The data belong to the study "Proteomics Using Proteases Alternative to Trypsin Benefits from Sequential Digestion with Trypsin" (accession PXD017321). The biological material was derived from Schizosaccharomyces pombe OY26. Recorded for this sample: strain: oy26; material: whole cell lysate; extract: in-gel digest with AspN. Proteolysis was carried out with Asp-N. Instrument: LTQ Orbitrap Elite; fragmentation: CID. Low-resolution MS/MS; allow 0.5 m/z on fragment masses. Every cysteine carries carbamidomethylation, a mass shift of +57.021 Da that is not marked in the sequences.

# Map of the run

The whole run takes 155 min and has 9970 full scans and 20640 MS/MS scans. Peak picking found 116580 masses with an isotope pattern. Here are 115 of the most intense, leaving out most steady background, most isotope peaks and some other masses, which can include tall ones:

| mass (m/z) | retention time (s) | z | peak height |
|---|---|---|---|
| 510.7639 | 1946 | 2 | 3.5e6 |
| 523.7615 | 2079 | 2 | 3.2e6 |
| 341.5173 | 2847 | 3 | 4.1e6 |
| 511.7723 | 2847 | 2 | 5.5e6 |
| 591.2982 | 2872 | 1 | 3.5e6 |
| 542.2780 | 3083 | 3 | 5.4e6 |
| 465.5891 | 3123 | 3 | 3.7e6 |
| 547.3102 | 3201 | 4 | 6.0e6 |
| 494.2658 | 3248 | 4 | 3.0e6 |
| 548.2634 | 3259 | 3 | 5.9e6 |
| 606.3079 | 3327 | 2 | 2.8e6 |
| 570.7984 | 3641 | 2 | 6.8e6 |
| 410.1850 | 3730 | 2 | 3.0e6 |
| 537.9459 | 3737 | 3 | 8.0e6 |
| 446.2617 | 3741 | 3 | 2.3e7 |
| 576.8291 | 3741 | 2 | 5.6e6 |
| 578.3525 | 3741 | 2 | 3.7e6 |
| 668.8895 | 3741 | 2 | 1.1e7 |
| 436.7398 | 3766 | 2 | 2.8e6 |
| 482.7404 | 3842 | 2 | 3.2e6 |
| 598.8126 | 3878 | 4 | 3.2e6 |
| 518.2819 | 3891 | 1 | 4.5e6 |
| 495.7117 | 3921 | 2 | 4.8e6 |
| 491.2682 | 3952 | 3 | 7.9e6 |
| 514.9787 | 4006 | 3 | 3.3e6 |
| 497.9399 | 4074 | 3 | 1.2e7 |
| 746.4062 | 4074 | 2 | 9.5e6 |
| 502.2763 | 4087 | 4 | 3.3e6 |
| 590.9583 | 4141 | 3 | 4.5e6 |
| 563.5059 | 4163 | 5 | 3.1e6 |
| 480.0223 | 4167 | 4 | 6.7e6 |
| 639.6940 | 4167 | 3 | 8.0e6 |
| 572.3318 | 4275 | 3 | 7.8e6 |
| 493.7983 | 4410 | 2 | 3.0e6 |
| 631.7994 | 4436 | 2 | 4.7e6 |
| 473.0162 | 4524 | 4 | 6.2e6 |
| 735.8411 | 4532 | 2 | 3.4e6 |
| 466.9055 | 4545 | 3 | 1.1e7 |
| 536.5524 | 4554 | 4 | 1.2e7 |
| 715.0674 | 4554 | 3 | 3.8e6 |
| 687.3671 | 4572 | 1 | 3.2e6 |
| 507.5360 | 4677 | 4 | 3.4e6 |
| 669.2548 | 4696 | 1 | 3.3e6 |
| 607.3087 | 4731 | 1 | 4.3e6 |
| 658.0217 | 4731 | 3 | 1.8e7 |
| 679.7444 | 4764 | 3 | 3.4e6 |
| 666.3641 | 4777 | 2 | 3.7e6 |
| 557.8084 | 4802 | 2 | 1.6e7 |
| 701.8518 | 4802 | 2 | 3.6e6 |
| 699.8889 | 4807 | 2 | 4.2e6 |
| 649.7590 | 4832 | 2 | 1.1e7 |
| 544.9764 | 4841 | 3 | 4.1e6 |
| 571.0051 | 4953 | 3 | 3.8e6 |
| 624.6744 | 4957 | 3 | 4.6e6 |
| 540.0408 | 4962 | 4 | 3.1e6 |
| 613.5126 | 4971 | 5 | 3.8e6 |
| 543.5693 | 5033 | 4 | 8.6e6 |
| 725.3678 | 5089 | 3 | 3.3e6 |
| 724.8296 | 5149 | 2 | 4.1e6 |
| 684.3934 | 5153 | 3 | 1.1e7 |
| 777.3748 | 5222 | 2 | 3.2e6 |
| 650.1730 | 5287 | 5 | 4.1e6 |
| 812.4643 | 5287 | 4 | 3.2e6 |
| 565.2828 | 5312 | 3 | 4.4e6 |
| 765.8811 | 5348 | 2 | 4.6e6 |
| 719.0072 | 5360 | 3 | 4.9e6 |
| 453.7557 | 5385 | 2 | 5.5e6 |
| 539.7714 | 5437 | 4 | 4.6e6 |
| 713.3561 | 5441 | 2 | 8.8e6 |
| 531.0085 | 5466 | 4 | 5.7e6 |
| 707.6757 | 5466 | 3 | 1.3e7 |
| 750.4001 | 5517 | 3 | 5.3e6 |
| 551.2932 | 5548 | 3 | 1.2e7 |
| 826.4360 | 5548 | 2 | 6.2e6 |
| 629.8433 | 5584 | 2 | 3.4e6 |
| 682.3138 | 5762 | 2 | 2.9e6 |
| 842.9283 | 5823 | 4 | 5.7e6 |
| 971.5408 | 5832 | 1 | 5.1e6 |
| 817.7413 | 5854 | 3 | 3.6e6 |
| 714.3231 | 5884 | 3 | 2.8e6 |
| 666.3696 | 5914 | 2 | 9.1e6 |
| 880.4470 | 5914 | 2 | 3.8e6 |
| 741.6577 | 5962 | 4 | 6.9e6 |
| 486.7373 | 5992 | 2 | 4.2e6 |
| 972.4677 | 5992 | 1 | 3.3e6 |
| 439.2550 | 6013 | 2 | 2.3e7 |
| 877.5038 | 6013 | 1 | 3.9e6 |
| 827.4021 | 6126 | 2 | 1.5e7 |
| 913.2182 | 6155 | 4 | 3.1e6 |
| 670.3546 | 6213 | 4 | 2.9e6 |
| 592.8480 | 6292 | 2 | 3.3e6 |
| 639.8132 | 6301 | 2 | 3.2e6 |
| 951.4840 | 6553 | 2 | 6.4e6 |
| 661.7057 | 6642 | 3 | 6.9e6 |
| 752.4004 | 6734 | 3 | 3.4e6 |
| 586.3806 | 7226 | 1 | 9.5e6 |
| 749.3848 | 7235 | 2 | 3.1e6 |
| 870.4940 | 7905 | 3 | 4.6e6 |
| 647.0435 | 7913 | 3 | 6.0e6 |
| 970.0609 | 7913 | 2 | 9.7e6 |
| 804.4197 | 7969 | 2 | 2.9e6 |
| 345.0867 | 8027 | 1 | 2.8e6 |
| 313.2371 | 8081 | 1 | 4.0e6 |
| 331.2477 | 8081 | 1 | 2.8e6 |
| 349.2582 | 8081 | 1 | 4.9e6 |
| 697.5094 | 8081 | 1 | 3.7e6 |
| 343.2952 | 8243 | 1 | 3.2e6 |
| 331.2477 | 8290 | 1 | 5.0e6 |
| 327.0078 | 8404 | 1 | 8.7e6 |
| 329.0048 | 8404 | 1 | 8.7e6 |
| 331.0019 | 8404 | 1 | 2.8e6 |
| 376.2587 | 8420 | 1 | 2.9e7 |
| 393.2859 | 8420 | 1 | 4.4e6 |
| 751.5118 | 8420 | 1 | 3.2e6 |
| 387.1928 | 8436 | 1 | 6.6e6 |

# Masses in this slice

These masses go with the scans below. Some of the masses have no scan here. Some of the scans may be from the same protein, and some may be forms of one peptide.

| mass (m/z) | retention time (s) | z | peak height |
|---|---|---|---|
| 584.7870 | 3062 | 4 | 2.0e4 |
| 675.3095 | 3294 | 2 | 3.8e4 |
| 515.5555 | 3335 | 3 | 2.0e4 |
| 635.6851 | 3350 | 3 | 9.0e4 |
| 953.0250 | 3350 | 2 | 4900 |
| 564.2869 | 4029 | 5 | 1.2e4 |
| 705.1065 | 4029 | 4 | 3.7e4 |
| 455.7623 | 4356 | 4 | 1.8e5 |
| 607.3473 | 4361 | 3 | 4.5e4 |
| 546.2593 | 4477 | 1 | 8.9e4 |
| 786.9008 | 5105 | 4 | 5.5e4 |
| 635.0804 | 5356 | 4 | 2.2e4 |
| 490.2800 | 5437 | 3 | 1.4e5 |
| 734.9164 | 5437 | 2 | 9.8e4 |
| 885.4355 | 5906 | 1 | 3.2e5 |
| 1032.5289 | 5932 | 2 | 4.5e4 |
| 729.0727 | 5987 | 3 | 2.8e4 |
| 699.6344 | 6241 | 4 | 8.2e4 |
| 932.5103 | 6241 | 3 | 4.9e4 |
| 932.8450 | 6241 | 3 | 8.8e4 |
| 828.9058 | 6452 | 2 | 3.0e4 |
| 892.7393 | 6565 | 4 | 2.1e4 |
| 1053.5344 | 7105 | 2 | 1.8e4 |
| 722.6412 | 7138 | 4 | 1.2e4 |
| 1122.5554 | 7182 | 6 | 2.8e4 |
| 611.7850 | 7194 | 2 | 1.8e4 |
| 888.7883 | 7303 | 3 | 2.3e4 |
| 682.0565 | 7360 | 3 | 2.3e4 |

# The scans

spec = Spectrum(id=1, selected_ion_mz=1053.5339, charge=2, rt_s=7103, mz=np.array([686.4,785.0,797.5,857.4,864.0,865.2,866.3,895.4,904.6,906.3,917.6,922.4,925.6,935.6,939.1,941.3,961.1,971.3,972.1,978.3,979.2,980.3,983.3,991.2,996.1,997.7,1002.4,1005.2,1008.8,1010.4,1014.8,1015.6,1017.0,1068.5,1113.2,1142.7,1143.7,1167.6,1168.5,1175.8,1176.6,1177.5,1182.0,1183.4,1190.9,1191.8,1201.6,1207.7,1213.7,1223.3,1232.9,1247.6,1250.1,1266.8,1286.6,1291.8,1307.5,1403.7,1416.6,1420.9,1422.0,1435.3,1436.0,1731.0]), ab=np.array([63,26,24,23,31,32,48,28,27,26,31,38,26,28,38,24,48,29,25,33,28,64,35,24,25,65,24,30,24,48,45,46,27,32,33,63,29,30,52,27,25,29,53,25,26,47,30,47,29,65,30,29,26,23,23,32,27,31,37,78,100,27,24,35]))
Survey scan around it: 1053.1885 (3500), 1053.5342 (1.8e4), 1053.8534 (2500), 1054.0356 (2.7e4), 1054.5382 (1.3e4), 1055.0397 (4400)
Match: (ac)-TFRTLDVDSITEPVLTEQ
Probability correct: 0.90
From: Actin-related protein 2/3 complex subunit 5 (arc5, Q10316)
Matched peaks: {"b12": 1420.9, "y6": 686.4, "b11": 1291.8, "y11-H2O": 1213.7, "b10": 1190.9, "y7-H2O": 797.5, "b7-H2O": 857.4}

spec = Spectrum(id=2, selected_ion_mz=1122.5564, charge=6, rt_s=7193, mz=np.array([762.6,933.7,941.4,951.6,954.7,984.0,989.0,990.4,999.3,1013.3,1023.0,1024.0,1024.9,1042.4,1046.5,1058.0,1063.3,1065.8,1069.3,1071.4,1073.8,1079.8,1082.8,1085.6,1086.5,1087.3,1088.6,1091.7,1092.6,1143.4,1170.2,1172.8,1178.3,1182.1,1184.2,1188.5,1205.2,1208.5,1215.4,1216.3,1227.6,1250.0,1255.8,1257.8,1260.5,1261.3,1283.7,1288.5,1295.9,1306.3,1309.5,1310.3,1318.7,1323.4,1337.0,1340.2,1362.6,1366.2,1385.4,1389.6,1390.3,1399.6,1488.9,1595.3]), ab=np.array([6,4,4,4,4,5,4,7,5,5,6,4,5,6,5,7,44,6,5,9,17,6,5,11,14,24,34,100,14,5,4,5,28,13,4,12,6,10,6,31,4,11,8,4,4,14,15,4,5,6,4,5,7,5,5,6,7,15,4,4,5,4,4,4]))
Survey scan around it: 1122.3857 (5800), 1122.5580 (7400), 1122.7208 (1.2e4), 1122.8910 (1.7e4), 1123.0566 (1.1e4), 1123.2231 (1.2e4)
Match: unidentified

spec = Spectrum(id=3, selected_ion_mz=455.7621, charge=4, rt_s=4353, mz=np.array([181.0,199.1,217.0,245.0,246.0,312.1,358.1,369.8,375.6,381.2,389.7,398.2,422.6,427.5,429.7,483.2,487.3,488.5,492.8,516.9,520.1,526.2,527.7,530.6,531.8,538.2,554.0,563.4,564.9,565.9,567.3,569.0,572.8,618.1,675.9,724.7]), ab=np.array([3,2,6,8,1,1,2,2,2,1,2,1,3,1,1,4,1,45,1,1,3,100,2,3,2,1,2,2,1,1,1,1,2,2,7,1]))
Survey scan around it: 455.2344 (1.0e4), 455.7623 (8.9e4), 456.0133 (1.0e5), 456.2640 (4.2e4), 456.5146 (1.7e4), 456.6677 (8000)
Match: DELLNEAIKKVYRTK
Probability correct: 0.95
From: Curved DNA-binding protein (cdb4, Q09184)
Matched peaks: {"y13+++": 526.2, "y12+++": 488.5, "b2": 245.0, "y11++": 675.9, "a2": 217.0, "b3": 358.1, "y9++": 554.0}

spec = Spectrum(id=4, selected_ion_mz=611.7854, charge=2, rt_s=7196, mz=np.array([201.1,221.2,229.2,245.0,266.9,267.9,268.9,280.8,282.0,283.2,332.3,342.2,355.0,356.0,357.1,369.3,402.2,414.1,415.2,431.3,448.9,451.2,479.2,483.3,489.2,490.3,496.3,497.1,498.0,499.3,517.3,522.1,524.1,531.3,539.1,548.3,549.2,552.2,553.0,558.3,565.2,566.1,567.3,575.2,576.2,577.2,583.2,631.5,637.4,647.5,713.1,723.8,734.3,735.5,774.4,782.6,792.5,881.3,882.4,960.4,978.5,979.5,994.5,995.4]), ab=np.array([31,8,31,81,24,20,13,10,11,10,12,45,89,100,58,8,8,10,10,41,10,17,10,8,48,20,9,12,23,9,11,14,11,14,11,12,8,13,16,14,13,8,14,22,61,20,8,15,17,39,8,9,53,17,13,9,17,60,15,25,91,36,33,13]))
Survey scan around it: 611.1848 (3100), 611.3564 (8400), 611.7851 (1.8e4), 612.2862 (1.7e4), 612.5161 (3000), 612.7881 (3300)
Match: DILFSSEWPE
Probability correct: 0.99
From: CWF19-like protein mug161 (mug161, Q10414)
Matched peaks: {"b8": 978.5, "y2": 245.0, "b5": 576.2, "y7": 881.3, "y6": 734.3, "b4": 489.2, "b3": 342.2, "y3": 431.3, "y5": 647.5, "b8 13C": 979.5, "y8": 994.5, "b2": 229.2, "a2": 201.1, "b8-H2O": 960.4, "b5 13C": 577.2, "b4 13C": 490.3, "b7": 792.5, "y7 13C": 882.4, "b5-H2O": 558.3, "y8 13C": 995.4, "b7-H2O": 774.4}

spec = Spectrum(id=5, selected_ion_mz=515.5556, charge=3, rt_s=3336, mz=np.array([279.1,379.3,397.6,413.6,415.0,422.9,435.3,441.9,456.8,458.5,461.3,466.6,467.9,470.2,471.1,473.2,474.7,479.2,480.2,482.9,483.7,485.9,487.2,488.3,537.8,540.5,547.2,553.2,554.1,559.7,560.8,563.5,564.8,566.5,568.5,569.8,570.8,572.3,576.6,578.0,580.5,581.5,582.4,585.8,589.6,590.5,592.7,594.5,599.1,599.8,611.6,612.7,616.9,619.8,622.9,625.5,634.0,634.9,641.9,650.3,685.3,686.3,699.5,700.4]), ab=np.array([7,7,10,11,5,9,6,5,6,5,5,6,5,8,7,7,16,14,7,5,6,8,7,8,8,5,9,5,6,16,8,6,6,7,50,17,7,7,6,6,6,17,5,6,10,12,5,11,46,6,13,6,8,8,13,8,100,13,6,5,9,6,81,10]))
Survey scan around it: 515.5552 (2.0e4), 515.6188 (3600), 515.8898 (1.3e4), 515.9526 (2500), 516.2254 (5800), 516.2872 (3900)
Match: DFQRWHHQMME
Probability correct: 0.99
From: RNA polymerase-associated protein C651.09c (SPBC651.09c, O94667)
Matched peaks: {"b9++": 634.0, "b10++": 699.5, "b8++": 568.5, "b4": 547.2, "y2": 279.1}

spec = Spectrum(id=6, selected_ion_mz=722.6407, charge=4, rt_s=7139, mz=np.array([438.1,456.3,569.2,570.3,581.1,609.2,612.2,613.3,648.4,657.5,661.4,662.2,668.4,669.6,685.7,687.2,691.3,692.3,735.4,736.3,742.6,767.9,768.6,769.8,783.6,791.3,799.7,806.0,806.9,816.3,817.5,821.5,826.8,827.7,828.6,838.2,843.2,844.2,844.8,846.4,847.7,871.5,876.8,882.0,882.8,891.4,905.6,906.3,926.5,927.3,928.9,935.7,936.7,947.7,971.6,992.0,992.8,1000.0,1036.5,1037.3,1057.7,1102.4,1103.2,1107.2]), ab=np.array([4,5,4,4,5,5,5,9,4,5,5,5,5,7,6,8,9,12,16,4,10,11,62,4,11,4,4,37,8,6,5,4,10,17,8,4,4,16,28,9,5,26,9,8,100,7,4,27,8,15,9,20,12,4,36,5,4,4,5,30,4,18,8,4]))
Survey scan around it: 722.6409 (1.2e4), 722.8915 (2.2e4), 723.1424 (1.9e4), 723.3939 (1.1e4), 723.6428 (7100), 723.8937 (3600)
Match: DGANDLVMMAESGLGIAFKAKPKVQLLA
Probability correct: 0.99
From: Probable phosphoserine phosphatase (SPBC3H7.07c, O74382)
Matched peaks: {"y7": 768.6, "y23+++": 806.0, "y19++": 971.6, "y17++": 871.5, "y18++": 935.7, "y21++": 1102.4, "y16++": 827.7, "y21+++": 735.4, "y14++": 742.6, "b8": 816.3, "b6-NH3": 569.2, "y7 13C": 769.8}

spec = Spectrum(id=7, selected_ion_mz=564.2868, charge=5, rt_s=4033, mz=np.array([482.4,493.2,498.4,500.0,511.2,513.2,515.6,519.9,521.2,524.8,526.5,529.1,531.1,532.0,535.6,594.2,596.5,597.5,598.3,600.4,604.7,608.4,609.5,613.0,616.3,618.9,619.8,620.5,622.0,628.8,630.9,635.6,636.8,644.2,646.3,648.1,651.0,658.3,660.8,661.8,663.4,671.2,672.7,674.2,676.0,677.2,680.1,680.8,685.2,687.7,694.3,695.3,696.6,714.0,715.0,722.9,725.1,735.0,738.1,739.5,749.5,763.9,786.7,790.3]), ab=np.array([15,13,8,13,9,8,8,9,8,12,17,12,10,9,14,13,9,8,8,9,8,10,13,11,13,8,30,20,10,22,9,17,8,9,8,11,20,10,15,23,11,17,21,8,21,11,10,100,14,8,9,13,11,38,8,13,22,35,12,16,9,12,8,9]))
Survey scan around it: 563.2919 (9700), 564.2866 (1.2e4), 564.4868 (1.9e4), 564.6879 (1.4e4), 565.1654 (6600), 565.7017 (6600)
Match: DKIATSYGCKPVAGMLSHQQEREVI
Probability correct: 0.90
From: Curved DNA-binding protein (cdb4, Q09184)
Matched peaks: {"y18+++": 680.8, "y12++": 714.0, "y19+++": 735.0, "y10++": 619.8, "b6": 616.3, "y13++": 749.5}

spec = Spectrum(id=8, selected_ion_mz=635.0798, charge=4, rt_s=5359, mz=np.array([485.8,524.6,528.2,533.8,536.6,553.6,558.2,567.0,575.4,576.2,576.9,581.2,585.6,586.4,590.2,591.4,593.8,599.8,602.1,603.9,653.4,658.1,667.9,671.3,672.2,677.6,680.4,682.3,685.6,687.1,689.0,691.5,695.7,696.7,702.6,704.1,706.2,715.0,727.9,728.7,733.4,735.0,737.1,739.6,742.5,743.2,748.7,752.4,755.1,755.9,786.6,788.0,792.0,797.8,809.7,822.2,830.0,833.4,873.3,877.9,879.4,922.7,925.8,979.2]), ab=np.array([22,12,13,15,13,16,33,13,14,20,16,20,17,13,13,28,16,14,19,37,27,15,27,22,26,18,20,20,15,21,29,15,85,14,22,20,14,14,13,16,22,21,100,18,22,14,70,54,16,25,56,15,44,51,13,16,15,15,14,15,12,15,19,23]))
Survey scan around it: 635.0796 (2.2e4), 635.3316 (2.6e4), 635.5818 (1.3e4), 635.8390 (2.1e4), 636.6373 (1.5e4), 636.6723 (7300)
Match: DGKTRSLGEQWTLVSGQLKGTFE
Probability correct: 0.99
From: Probable phosphoserine phosphatase (SPBC3H7.07c, O74382)
Matched peaks: {"b13++": 737.1, "b19+++": 695.7, "b21+++": 748.7, "b14++": 786.6, "y14++ or b22+++": 797.8, "b5": 558.2, "b18++": 979.2, "y13++": 733.4, "b12++": 680.4, "y5": 581.2, "b17++": 922.7, "b15++": 830.0, "y8": 879.4}

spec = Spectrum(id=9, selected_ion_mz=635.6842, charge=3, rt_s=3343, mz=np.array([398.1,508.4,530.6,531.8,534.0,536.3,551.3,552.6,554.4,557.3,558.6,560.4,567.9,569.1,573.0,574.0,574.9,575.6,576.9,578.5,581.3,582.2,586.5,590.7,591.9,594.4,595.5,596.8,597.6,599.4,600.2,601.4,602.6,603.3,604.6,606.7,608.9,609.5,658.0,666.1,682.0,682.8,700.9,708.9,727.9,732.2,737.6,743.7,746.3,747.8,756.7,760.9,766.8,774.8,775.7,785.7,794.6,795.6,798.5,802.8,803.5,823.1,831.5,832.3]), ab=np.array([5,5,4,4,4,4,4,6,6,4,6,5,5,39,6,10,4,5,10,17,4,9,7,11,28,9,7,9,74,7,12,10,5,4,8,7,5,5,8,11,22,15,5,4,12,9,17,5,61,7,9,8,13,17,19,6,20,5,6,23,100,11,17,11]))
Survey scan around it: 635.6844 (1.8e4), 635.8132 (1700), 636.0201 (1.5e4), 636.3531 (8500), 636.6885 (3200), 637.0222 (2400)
Match: DKLSMPSKNFVQRKLN
Probability correct: 0.85
From: RNA polymerase-associated protein C651.09c (SPBC651.09c, O94667)
Matched peaks: {"y15+++": 597.6, "y13++": 774.8, "y14++": 831.5, "y11++": 666.1, "y9++": 574.0}

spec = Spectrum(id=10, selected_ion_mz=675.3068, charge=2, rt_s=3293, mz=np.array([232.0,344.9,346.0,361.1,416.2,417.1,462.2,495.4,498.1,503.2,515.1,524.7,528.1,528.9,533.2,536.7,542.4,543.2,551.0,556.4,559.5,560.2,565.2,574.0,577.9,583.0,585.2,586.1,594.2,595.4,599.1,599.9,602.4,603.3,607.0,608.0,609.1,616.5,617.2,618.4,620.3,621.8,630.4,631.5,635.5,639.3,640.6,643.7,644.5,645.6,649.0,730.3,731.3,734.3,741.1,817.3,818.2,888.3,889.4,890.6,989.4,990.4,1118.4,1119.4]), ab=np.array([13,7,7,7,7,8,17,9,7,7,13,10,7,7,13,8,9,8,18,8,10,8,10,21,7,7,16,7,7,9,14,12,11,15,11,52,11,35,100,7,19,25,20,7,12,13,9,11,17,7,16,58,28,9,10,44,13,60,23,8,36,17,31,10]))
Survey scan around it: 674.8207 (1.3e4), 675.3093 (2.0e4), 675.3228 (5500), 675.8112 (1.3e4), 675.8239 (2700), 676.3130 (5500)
Match: DACNRISATENV
Probability correct: 0.99
From: Probable phosphoserine phosphatase (SPBC3H7.07c, O74382)
Matched peaks: {"b5": 617.2, "b8": 888.3, "b6": 730.3, "b7": 817.3, "b9": 989.4, "b10": 1118.4, "b6 13C": 731.3, "y8": 889.4, "y6": 620.3, "y4": 462.2, "b9 13C": 990.4, "b5-H2O": 599.1, "y5": 533.2, "b7 13C": 818.2, "y2": 232.0, "b10 13C": 1119.4, "b9++": 495.4, "y8 13C": 890.6, "y3": 361.1}

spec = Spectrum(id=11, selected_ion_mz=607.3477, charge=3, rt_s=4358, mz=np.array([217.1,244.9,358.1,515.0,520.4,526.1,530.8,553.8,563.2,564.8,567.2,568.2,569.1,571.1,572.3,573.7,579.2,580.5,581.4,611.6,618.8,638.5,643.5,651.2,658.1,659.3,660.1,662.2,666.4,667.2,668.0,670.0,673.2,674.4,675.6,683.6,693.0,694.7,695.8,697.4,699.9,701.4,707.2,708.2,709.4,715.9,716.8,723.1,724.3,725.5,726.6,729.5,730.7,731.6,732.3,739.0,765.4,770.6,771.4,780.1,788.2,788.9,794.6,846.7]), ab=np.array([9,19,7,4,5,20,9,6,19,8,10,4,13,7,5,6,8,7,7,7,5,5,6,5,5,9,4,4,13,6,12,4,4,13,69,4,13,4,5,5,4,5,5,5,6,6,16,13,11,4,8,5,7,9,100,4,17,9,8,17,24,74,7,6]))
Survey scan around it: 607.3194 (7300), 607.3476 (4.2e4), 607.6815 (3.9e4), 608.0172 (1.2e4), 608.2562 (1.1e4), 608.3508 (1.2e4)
The same neutral mass as scan 3, at another charge and at about the same time. The peaks in common include scan 3's b2, b3, y9++, y11++ and y13+++.
Match: DELLNEAIKKVYRTK
Probability correct: 0.99
From: Curved DNA-binding protein (cdb4, Q09184)
Matched peaks: {"y12++": 732.3, "y13++": 788.9, "y11++": 675.6, "y13+++": 526.1, "b2": 244.9, "y5": 666.4, "y4": 567.2, "a2": 217.1, "b3": 358.1, "y9++": 553.8, "y5 13C": 667.2}

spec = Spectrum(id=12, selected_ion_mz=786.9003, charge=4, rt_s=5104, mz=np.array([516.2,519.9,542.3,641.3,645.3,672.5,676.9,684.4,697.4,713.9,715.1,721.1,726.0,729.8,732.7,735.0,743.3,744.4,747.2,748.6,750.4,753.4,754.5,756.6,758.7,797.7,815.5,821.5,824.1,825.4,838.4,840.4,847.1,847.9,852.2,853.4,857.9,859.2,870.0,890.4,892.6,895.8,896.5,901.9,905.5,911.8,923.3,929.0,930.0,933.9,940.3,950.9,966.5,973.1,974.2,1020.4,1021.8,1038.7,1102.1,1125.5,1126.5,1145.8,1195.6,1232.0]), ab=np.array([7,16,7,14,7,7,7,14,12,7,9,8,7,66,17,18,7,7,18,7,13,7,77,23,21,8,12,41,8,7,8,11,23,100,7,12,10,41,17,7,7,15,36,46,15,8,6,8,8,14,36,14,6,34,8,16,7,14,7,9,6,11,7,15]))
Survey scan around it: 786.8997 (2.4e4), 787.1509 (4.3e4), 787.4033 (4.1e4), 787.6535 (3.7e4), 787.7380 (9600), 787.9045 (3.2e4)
Match: DIVDKIATSYGCKPVAGMLSHQQEREVI
Probability correct: 0.99
From: Curved DNA-binding protein (cdb4, Q09184)
Matched peaks: {"y24+++ or y7": 901.9, "y22+++": 821.5, "y23+++": 859.2, "y25+++": 940.3, "y26+++": 973.1, "y6-NH3": 756.6, "y19+++": 735.0, "y18++": 1020.4, "y8++": 519.9, "y8": 1038.7, "b6": 684.4, "y9": 1125.5, "y16++": 911.8, "y9 13C": 1126.5}

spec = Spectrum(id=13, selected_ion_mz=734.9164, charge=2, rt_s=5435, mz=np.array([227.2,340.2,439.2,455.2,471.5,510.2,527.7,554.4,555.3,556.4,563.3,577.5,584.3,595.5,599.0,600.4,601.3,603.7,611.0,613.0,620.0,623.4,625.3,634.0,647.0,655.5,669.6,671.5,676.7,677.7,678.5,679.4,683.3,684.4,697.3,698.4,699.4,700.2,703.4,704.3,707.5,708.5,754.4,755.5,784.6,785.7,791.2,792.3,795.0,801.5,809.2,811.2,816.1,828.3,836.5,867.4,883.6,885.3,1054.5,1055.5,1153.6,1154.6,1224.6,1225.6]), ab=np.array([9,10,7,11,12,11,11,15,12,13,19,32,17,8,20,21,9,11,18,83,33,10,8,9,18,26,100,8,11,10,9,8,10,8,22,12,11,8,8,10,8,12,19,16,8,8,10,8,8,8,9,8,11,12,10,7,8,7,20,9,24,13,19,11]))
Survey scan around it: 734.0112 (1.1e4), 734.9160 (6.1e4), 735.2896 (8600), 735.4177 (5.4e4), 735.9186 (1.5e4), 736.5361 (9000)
Match: DKKVEDPEIVALL
Probability correct: 0.99
From: Curved DNA-binding protein (cdb4, Q09184)
Matched peaks: {"b12++": 669.6, "b11++": 613.0, "b10++": 577.5, "b10": 1153.6, "b6-H2O": 697.3, "b5": 600.4, "b9": 1054.5, "b11": 1224.6, "y7": 754.4, "b10 13C": 1154.6, "b11 13C": 1225.6, "b5 13C": 601.3, "b9 13C": 1055.5, "y2-H2O or b2-NH3": 227.2}

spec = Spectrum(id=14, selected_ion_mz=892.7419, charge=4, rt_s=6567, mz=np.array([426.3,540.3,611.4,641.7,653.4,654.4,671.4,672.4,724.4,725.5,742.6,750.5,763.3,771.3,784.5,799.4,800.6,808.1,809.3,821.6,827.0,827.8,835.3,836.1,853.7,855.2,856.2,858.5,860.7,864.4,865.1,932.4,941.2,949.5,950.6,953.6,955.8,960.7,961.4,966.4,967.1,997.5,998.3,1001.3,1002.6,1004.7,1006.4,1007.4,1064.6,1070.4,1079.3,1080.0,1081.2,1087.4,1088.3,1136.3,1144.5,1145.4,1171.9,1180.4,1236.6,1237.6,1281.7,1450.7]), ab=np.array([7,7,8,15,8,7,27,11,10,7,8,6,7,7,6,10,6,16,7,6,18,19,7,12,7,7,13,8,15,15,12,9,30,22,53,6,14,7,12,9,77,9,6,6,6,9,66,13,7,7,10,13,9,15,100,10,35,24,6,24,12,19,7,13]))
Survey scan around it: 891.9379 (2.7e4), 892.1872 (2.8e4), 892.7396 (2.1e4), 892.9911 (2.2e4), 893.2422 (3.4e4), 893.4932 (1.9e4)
Match: DSKINLPSLQNALYLLGIDEQQQKKLLENKN
Probability correct: 0.90
From: Probable phosphoserine phosphatase (SPBC3H7.07c, O74382)
Matched peaks: {"y17++": 1006.4, "b9-H2O": 950.6, "y19++": 1144.5, "b6": 671.4, "y16++": 949.5, "b15-H2O++": 827.0, "y13++": 808.1, "b12++": 641.7, "y14++": 864.4, "y28+++": 1080.0, "y21++": 1236.6, "b15++": 836.1, "b6 13C": 672.4, "y7": 858.5, "b6-H2O": 653.4, "b12": 1281.7, "b5-H2O": 540.3, "y19+++": 763.3, "b4-H2O": 426.3}

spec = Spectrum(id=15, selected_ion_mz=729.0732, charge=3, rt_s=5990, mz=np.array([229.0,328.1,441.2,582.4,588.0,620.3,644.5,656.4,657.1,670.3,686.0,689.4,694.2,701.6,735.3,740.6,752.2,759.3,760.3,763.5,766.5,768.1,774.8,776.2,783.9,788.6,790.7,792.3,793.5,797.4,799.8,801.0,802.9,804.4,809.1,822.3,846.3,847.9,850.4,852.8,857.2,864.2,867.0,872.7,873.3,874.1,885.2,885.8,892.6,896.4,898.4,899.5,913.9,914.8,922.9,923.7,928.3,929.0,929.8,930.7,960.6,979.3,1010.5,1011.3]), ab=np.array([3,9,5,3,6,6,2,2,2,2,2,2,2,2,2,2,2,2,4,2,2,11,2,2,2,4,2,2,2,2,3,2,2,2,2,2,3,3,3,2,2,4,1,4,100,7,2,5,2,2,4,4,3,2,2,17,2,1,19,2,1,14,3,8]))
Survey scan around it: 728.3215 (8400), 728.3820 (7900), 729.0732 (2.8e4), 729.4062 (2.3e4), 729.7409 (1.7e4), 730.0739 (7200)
Match: DIVLPLPGRNVIYPKNETF
Probability correct: 0.99
From: Multisubstrate pseudouridine synthase 7 (pus7, O74343)
Matched peaks: {"y15++": 873.3, "y16++": 929.8, "y17++": 979.3, "y13++": 768.1, "b3": 328.1, "b11++": 588.0, "b4": 441.2, "y7": 898.4, "b18++": 1010.5, "b2": 229.0, "b12++": 644.5, "y6": 735.3}

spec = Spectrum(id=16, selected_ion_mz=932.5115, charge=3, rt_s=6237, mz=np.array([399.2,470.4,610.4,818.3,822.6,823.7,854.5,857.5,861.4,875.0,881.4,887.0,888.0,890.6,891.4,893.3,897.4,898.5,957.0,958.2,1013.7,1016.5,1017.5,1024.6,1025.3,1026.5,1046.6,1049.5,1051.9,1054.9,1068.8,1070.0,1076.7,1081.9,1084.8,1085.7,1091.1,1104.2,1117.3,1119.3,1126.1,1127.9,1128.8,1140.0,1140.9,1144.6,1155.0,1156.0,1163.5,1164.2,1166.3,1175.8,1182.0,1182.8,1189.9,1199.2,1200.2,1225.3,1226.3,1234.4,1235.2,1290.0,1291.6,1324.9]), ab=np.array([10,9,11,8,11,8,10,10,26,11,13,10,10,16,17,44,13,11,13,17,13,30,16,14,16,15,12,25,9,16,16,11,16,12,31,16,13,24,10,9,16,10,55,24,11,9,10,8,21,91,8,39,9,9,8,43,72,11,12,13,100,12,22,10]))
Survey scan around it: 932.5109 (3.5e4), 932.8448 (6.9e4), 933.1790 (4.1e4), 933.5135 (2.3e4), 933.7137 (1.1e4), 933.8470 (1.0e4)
Match: DVIAAASAALKAAQRTIKPGNTNWQVT
Probability correct: 0.99
From: Curved DNA-binding protein (cdb4, Q09184)
Matched peaks: {"y16++": 893.3, "y23++": 1199.2, "y20++": 1084.8, "y9": 1016.5, "y25+++": 861.4, "y19++": 1049.5, "y25++": 1291.6, "b18++": 890.6, "y9 13C": 1017.5, "b21++": 1024.6, "y18++": 1013.7, "y17++": 957.0, "b24++": 1225.3, "b7-H2O": 610.4, "b4": 399.2, "y15++": 857.5, "b5": 470.4, "y10": 1144.6}

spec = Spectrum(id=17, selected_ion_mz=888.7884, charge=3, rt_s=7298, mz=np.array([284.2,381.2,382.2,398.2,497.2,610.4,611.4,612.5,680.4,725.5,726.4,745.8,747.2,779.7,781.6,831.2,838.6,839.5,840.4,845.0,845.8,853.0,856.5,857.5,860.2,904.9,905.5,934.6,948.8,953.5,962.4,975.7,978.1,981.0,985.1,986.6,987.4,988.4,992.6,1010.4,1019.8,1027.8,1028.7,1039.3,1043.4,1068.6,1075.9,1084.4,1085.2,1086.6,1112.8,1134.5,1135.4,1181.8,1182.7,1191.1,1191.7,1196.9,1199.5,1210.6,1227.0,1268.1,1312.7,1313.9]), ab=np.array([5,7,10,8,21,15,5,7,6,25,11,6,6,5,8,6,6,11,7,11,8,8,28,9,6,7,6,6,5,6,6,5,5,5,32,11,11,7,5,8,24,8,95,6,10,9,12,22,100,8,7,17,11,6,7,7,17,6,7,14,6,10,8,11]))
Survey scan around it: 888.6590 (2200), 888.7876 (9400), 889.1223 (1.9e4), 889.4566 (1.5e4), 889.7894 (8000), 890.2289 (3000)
Match: DPANVLSTELNTWHVMPKEAWLI
Probability correct: 0.99
From: Probable metalloprotease arx1 (arx1, O60180)
Matched peaks: {"y7": 856.5, "y18++": 1084.4, "b5": 497.2, "y19++": 1134.5, "b6": 610.4, "b21++": 1210.6, "b15++ or y7-NH3": 839.5, "y7 13C": 857.5, "y9-H2O": 1068.6, "b4": 398.2, "y9": 1086.6, "b16++": 904.9, "y20++": 1191.1, "y10++": 612.5, "b7-NH3": 680.4, "b17++": 953.5, "b6 13C": 611.4, "b3": 284.2}

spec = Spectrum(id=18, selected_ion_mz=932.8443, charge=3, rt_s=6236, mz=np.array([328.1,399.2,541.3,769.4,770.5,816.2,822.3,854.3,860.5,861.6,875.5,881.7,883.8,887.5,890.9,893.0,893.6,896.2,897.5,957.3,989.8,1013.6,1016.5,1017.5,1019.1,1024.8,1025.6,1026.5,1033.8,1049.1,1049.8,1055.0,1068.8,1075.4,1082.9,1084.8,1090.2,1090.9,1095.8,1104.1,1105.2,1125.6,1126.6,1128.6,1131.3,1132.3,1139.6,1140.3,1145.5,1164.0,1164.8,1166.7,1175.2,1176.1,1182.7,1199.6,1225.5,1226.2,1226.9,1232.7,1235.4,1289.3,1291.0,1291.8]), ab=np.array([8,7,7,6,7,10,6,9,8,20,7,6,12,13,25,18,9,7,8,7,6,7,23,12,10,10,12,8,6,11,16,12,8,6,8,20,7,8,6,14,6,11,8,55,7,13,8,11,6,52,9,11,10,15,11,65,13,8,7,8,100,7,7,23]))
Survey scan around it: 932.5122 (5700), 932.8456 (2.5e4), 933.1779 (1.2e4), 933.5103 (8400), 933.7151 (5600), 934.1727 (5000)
Match: DVIAAASAALKAAQRTIKPGNTNWQVT isolated at M+1
Probability correct: 0.65
Could also be: DVIAAASAALKAAQRTIKPGN(deam)TNWQVT (0.10); DVIAAASAALKAAQRTIKPGNTN(deam)WQVT (0.10); DVIAAASAALKAAQ(deam)RTIKPGNTNWQVT (0.05)
Deamidation and a 13C precursor both add about 1 Da.
From: Curved DNA-binding protein (cdb4, Q09184)
Matched peaks (top candidate): {"y23++": 1199.6, "y21++": 1128.6, "y22++": 1164.0, "b18++": 890.9, "y9": 1016.5, "y20++": 1084.8, "y16++ or b26+++": 893.0, "b23++": 1132.3, "b24++": 1225.5, "y9 13C": 1017.5, "y19++": 1049.1, "b21++": 1024.8, "b3": 328.1, "b4": 399.2, "b6": 541.3, "y17++": 957.3, "y18++": 1013.6, "b25++": 1289.3, "b9": 770.5, "b18-H2O++": 881.7}

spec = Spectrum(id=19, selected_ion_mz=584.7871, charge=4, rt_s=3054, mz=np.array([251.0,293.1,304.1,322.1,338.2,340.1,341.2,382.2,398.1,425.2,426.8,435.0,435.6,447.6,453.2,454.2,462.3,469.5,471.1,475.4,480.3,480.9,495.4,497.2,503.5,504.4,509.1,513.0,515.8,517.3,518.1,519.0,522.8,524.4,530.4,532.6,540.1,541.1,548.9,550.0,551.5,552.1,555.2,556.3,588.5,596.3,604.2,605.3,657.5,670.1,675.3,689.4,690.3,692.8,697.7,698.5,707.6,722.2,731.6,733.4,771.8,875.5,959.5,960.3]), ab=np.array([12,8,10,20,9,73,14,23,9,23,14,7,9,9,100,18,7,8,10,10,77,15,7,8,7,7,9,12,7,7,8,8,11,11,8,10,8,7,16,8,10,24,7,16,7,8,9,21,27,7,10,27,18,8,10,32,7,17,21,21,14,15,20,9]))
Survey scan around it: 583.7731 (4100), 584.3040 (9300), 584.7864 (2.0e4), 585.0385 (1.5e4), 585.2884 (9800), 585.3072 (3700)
Match: DQNTKHAVEWPAPEEETRKA
Probability correct: 0.99
From: Probable metalloprotease arx1 (arx1, O60180)
Matched peaks: {"y8++": 480.3, "b3-H2O": 340.1, "y18+++": 698.5, "y11++": 657.5, "b12++": 689.4, "y6": 733.4, "b10++": 605.3, "y8": 959.5, "y12++": 722.2, "y15++": 875.5, "y13++": 771.8, "y4": 475.4, "y5": 604.2, "y9++": 515.8}

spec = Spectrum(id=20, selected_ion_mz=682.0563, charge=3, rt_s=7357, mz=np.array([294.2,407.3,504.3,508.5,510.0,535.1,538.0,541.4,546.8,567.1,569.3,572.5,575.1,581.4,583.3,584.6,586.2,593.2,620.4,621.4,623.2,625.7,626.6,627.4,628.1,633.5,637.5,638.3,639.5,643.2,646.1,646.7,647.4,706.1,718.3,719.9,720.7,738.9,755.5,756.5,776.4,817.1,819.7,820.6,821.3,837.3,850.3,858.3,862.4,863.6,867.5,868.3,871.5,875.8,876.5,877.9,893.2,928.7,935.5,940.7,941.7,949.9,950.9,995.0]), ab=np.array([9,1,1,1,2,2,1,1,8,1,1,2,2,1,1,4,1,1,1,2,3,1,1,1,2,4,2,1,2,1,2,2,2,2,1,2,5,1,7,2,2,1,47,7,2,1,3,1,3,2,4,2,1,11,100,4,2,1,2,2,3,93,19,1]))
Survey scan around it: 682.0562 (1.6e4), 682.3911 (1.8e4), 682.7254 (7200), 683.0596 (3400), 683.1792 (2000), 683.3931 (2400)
Match: DIKRIERTIAELAQLFQ
Probability correct: 0.90
From: Syntaxin-like protein psy1 (psy1, Q9USH7)
Matched peaks: {"b15++": 876.5, "b16++": 949.9, "b14++": 819.7, "y2": 294.2, "b14+++": 546.8, "b16-H2O++": 940.7}

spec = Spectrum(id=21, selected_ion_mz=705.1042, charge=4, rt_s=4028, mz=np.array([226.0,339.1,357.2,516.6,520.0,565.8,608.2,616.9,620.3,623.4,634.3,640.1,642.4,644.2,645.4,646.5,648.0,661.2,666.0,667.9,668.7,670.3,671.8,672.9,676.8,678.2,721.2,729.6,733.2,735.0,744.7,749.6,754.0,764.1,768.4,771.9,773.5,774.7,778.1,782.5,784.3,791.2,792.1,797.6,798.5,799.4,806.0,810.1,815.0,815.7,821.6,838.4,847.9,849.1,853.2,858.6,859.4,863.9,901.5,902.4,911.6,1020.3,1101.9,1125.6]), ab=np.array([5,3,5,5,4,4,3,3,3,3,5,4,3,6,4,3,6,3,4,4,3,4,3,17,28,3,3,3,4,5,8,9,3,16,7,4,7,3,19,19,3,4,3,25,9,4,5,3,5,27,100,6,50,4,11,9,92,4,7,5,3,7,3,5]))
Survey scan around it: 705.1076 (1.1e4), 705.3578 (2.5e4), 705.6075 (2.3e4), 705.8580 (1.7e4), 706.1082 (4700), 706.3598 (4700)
Relative to scan 12, the neutral mass is about 327.18 Da lighter. Recurring here: scan 12's y9, y16++ and y18++. Moved by the same mass: scan 12's b6 to 357.2 (b3 here).
Match: DKIATSYGCKPVAGMLSHQQEREVI
Probability correct: 0.99
From: Curved DNA-binding protein (cdb4, Q09184)
Matched peaks: {"y15++": 847.9, "y21+++": 797.6, "y20+++": 764.1, "y23-H2O+++ or y23-NH3+++": 853.2, "y13++": 749.6, "y18++": 1020.3, "y7": 901.5, "y6": 773.5, "y9": 1125.6, "y7 13C": 902.4, "b3": 357.2, "y16++": 911.6, "y6 13C": 774.7}

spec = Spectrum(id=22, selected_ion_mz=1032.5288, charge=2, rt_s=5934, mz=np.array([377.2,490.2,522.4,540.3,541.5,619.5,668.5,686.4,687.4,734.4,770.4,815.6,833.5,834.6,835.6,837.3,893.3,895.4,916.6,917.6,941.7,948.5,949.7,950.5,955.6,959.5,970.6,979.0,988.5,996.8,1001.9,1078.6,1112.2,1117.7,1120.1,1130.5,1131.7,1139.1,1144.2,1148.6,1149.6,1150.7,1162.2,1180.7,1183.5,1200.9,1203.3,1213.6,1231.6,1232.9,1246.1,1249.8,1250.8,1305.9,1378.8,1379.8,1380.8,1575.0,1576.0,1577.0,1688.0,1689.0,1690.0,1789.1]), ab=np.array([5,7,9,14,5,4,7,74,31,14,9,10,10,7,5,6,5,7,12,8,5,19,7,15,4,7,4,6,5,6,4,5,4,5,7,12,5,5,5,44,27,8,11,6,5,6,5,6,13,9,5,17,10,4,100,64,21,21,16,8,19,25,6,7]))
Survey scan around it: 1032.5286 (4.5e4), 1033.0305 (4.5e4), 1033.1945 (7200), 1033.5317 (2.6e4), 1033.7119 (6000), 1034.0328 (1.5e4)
Against scan 1, this peptide measures about 42.01 Da lighter. The peaks in common include that scan's y6. Shifted by that mass: scan 1's b10 to 1148.6, b11 to 1249.8, b12 to 1378.8.
Match: TFRTLDVDSITEPVLTEQ
Probability correct: 0.99
From: Actin-related protein 2/3 complex subunit 5 (arc5, Q10316)
Matched peaks: {"b12": 1378.8, "y6": 686.4, "b12 13C": 1379.8, "b10": 1148.6, "y6 13C": 687.4, "b10 13C": 1149.6, "b15 13C": 1689.0, "b14": 1575.0, "b8": 948.5, "b15": 1688.0, "b11": 1249.8, "b14 13C": 1576.0, "b6": 734.4, "y11": 1231.6, "y8": 916.6, "b10-H2O": 1130.5, "y7 or b7-H2O": 815.6, "b11 13C": 1250.8, "b7": 833.5, "b11-NH3": 1232.9, "y8 13C": 917.6, "y6-H2O": 668.5, "y4": 490.2, "b8 13C": 949.7, "b16": 1789.1, "b7 13C": 834.6, "y11-H2O": 1213.6, "b5": 619.5}

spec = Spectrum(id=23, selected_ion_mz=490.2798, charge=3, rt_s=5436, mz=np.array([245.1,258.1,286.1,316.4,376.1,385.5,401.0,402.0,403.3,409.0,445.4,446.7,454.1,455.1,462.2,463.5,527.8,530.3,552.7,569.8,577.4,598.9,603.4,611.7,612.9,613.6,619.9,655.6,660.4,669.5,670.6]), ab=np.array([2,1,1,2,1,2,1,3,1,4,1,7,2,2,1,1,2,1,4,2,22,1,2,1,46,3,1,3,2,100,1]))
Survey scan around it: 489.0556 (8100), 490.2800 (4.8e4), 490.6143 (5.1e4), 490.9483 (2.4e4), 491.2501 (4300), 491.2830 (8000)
Same neutral mass as scan 13, at another charge and at about the same time. Shared peaks include that scan's b10++, b11++ and b12++.
Match: DKKVEDPEIVALL
Probability correct: 0.90
From: Curved DNA-binding protein (cdb4, Q09184)
Matched peaks: {"b12++": 669.5, "b11++": 612.9, "b10++": 577.4, "b11+++": 409.0, "y11++": 613.6, "y3": 316.4}

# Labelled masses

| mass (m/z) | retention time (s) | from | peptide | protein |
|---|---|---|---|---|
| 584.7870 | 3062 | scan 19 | DQNTKHAVEWPAPEEETRKA | arx1 |
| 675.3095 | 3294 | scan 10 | DACNRISATENV | SPBC3H7.07c |
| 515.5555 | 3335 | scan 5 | DFQRWHHQMME | SPBC651.09c |
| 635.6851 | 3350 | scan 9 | DKLSMPSKNFVQRKLN | SPBC651.09c |
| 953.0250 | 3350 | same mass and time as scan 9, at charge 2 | DKLSMPSKNFVQRKLN | SPBC651.09c |
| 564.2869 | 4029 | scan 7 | DKIATSYGCKPVAGMLSHQQEREVI | cdb4 |
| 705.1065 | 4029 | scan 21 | DKIATSYGCKPVAGMLSHQQEREVI | cdb4 |
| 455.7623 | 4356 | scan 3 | DELLNEAIKKVYRTK | cdb4 |
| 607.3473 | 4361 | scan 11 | DELLNEAIKKVYRTK | cdb4 |
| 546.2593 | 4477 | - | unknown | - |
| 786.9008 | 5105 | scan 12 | DIVDKIATSYGCKPVAGMLSHQQEREVI | cdb4 |
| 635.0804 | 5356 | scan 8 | DGKTRSLGEQWTLVSGQLKGTFE | SPBC3H7.07c |
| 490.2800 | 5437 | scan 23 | DKKVEDPEIVALL | cdb4 |
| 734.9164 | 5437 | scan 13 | DKKVEDPEIVALL | cdb4 |
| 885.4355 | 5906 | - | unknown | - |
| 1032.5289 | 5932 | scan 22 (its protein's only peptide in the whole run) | TFRTLDVDSITEPVLTEQ | arc5 (rests on one peptide) |
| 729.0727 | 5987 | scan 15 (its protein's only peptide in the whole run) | DIVLPLPGRNVIYPKNETF | pus7 (rests on one peptide) |
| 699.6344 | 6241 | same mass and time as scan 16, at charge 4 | DVIAAASAALKAAQRTIKPGNTNWQVT | cdb4 |
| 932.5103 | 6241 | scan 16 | DVIAAASAALKAAQRTIKPGNTNWQVT | cdb4 |
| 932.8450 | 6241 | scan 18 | DVIAAASAALKAAQRTIKPGNTNWQVT isolated at M+1 (uncertain) | cdb4 |
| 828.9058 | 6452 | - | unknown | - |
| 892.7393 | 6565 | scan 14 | DSKINLPSLQNALYLLGIDEQQQKKLLENKN | SPBC3H7.07c |
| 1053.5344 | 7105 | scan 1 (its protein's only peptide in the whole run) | (ac)-TFRTLDVDSITEPVLTEQ | arc5 (rests on one peptide) |
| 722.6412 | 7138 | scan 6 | DGANDLVMMAESGLGIAFKAKPKVQLLA | SPBC3H7.07c |
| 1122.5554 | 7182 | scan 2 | unknown | - |
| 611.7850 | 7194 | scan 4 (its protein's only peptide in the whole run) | DILFSSEWPE | mug161 (rests on one peptide) |
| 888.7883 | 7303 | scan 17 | DPANVLSTELNTWHVMPKEAWLI | arx1 |
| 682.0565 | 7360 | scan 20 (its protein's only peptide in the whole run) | DIKRIERTIAELAQLFQ | psy1 (rests on one peptide) |

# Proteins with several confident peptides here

- Scans 3, 7, 11, 12, 13, 16, 18, 21 and 23: 5 peptides of Curved DNA-binding protein (cdb4, Q09184). These scans cover residues 57-71, 143-197 and 348-360 of its 381 residues.
- Scans 5 and 9: 2 peptides of RNA polymerase-associated protein C651.09c (SPBC651.09c, O94667). These scans cover residues 312-338 of its 560 residues.
- Scans 6, 8, 10 and 14: 4 peptides of Probable phosphoserine phosphatase (SPBC3H7.07c, O74382). These scans cover residues 25-47, 51-62 and 240-298 of its 298 residues.
- Scans 17 and 19: 2 peptides of Probable metalloprotease arx1 (arx1, O60180). These scans cover residues 219-238 and 245-267 of its 417 residues.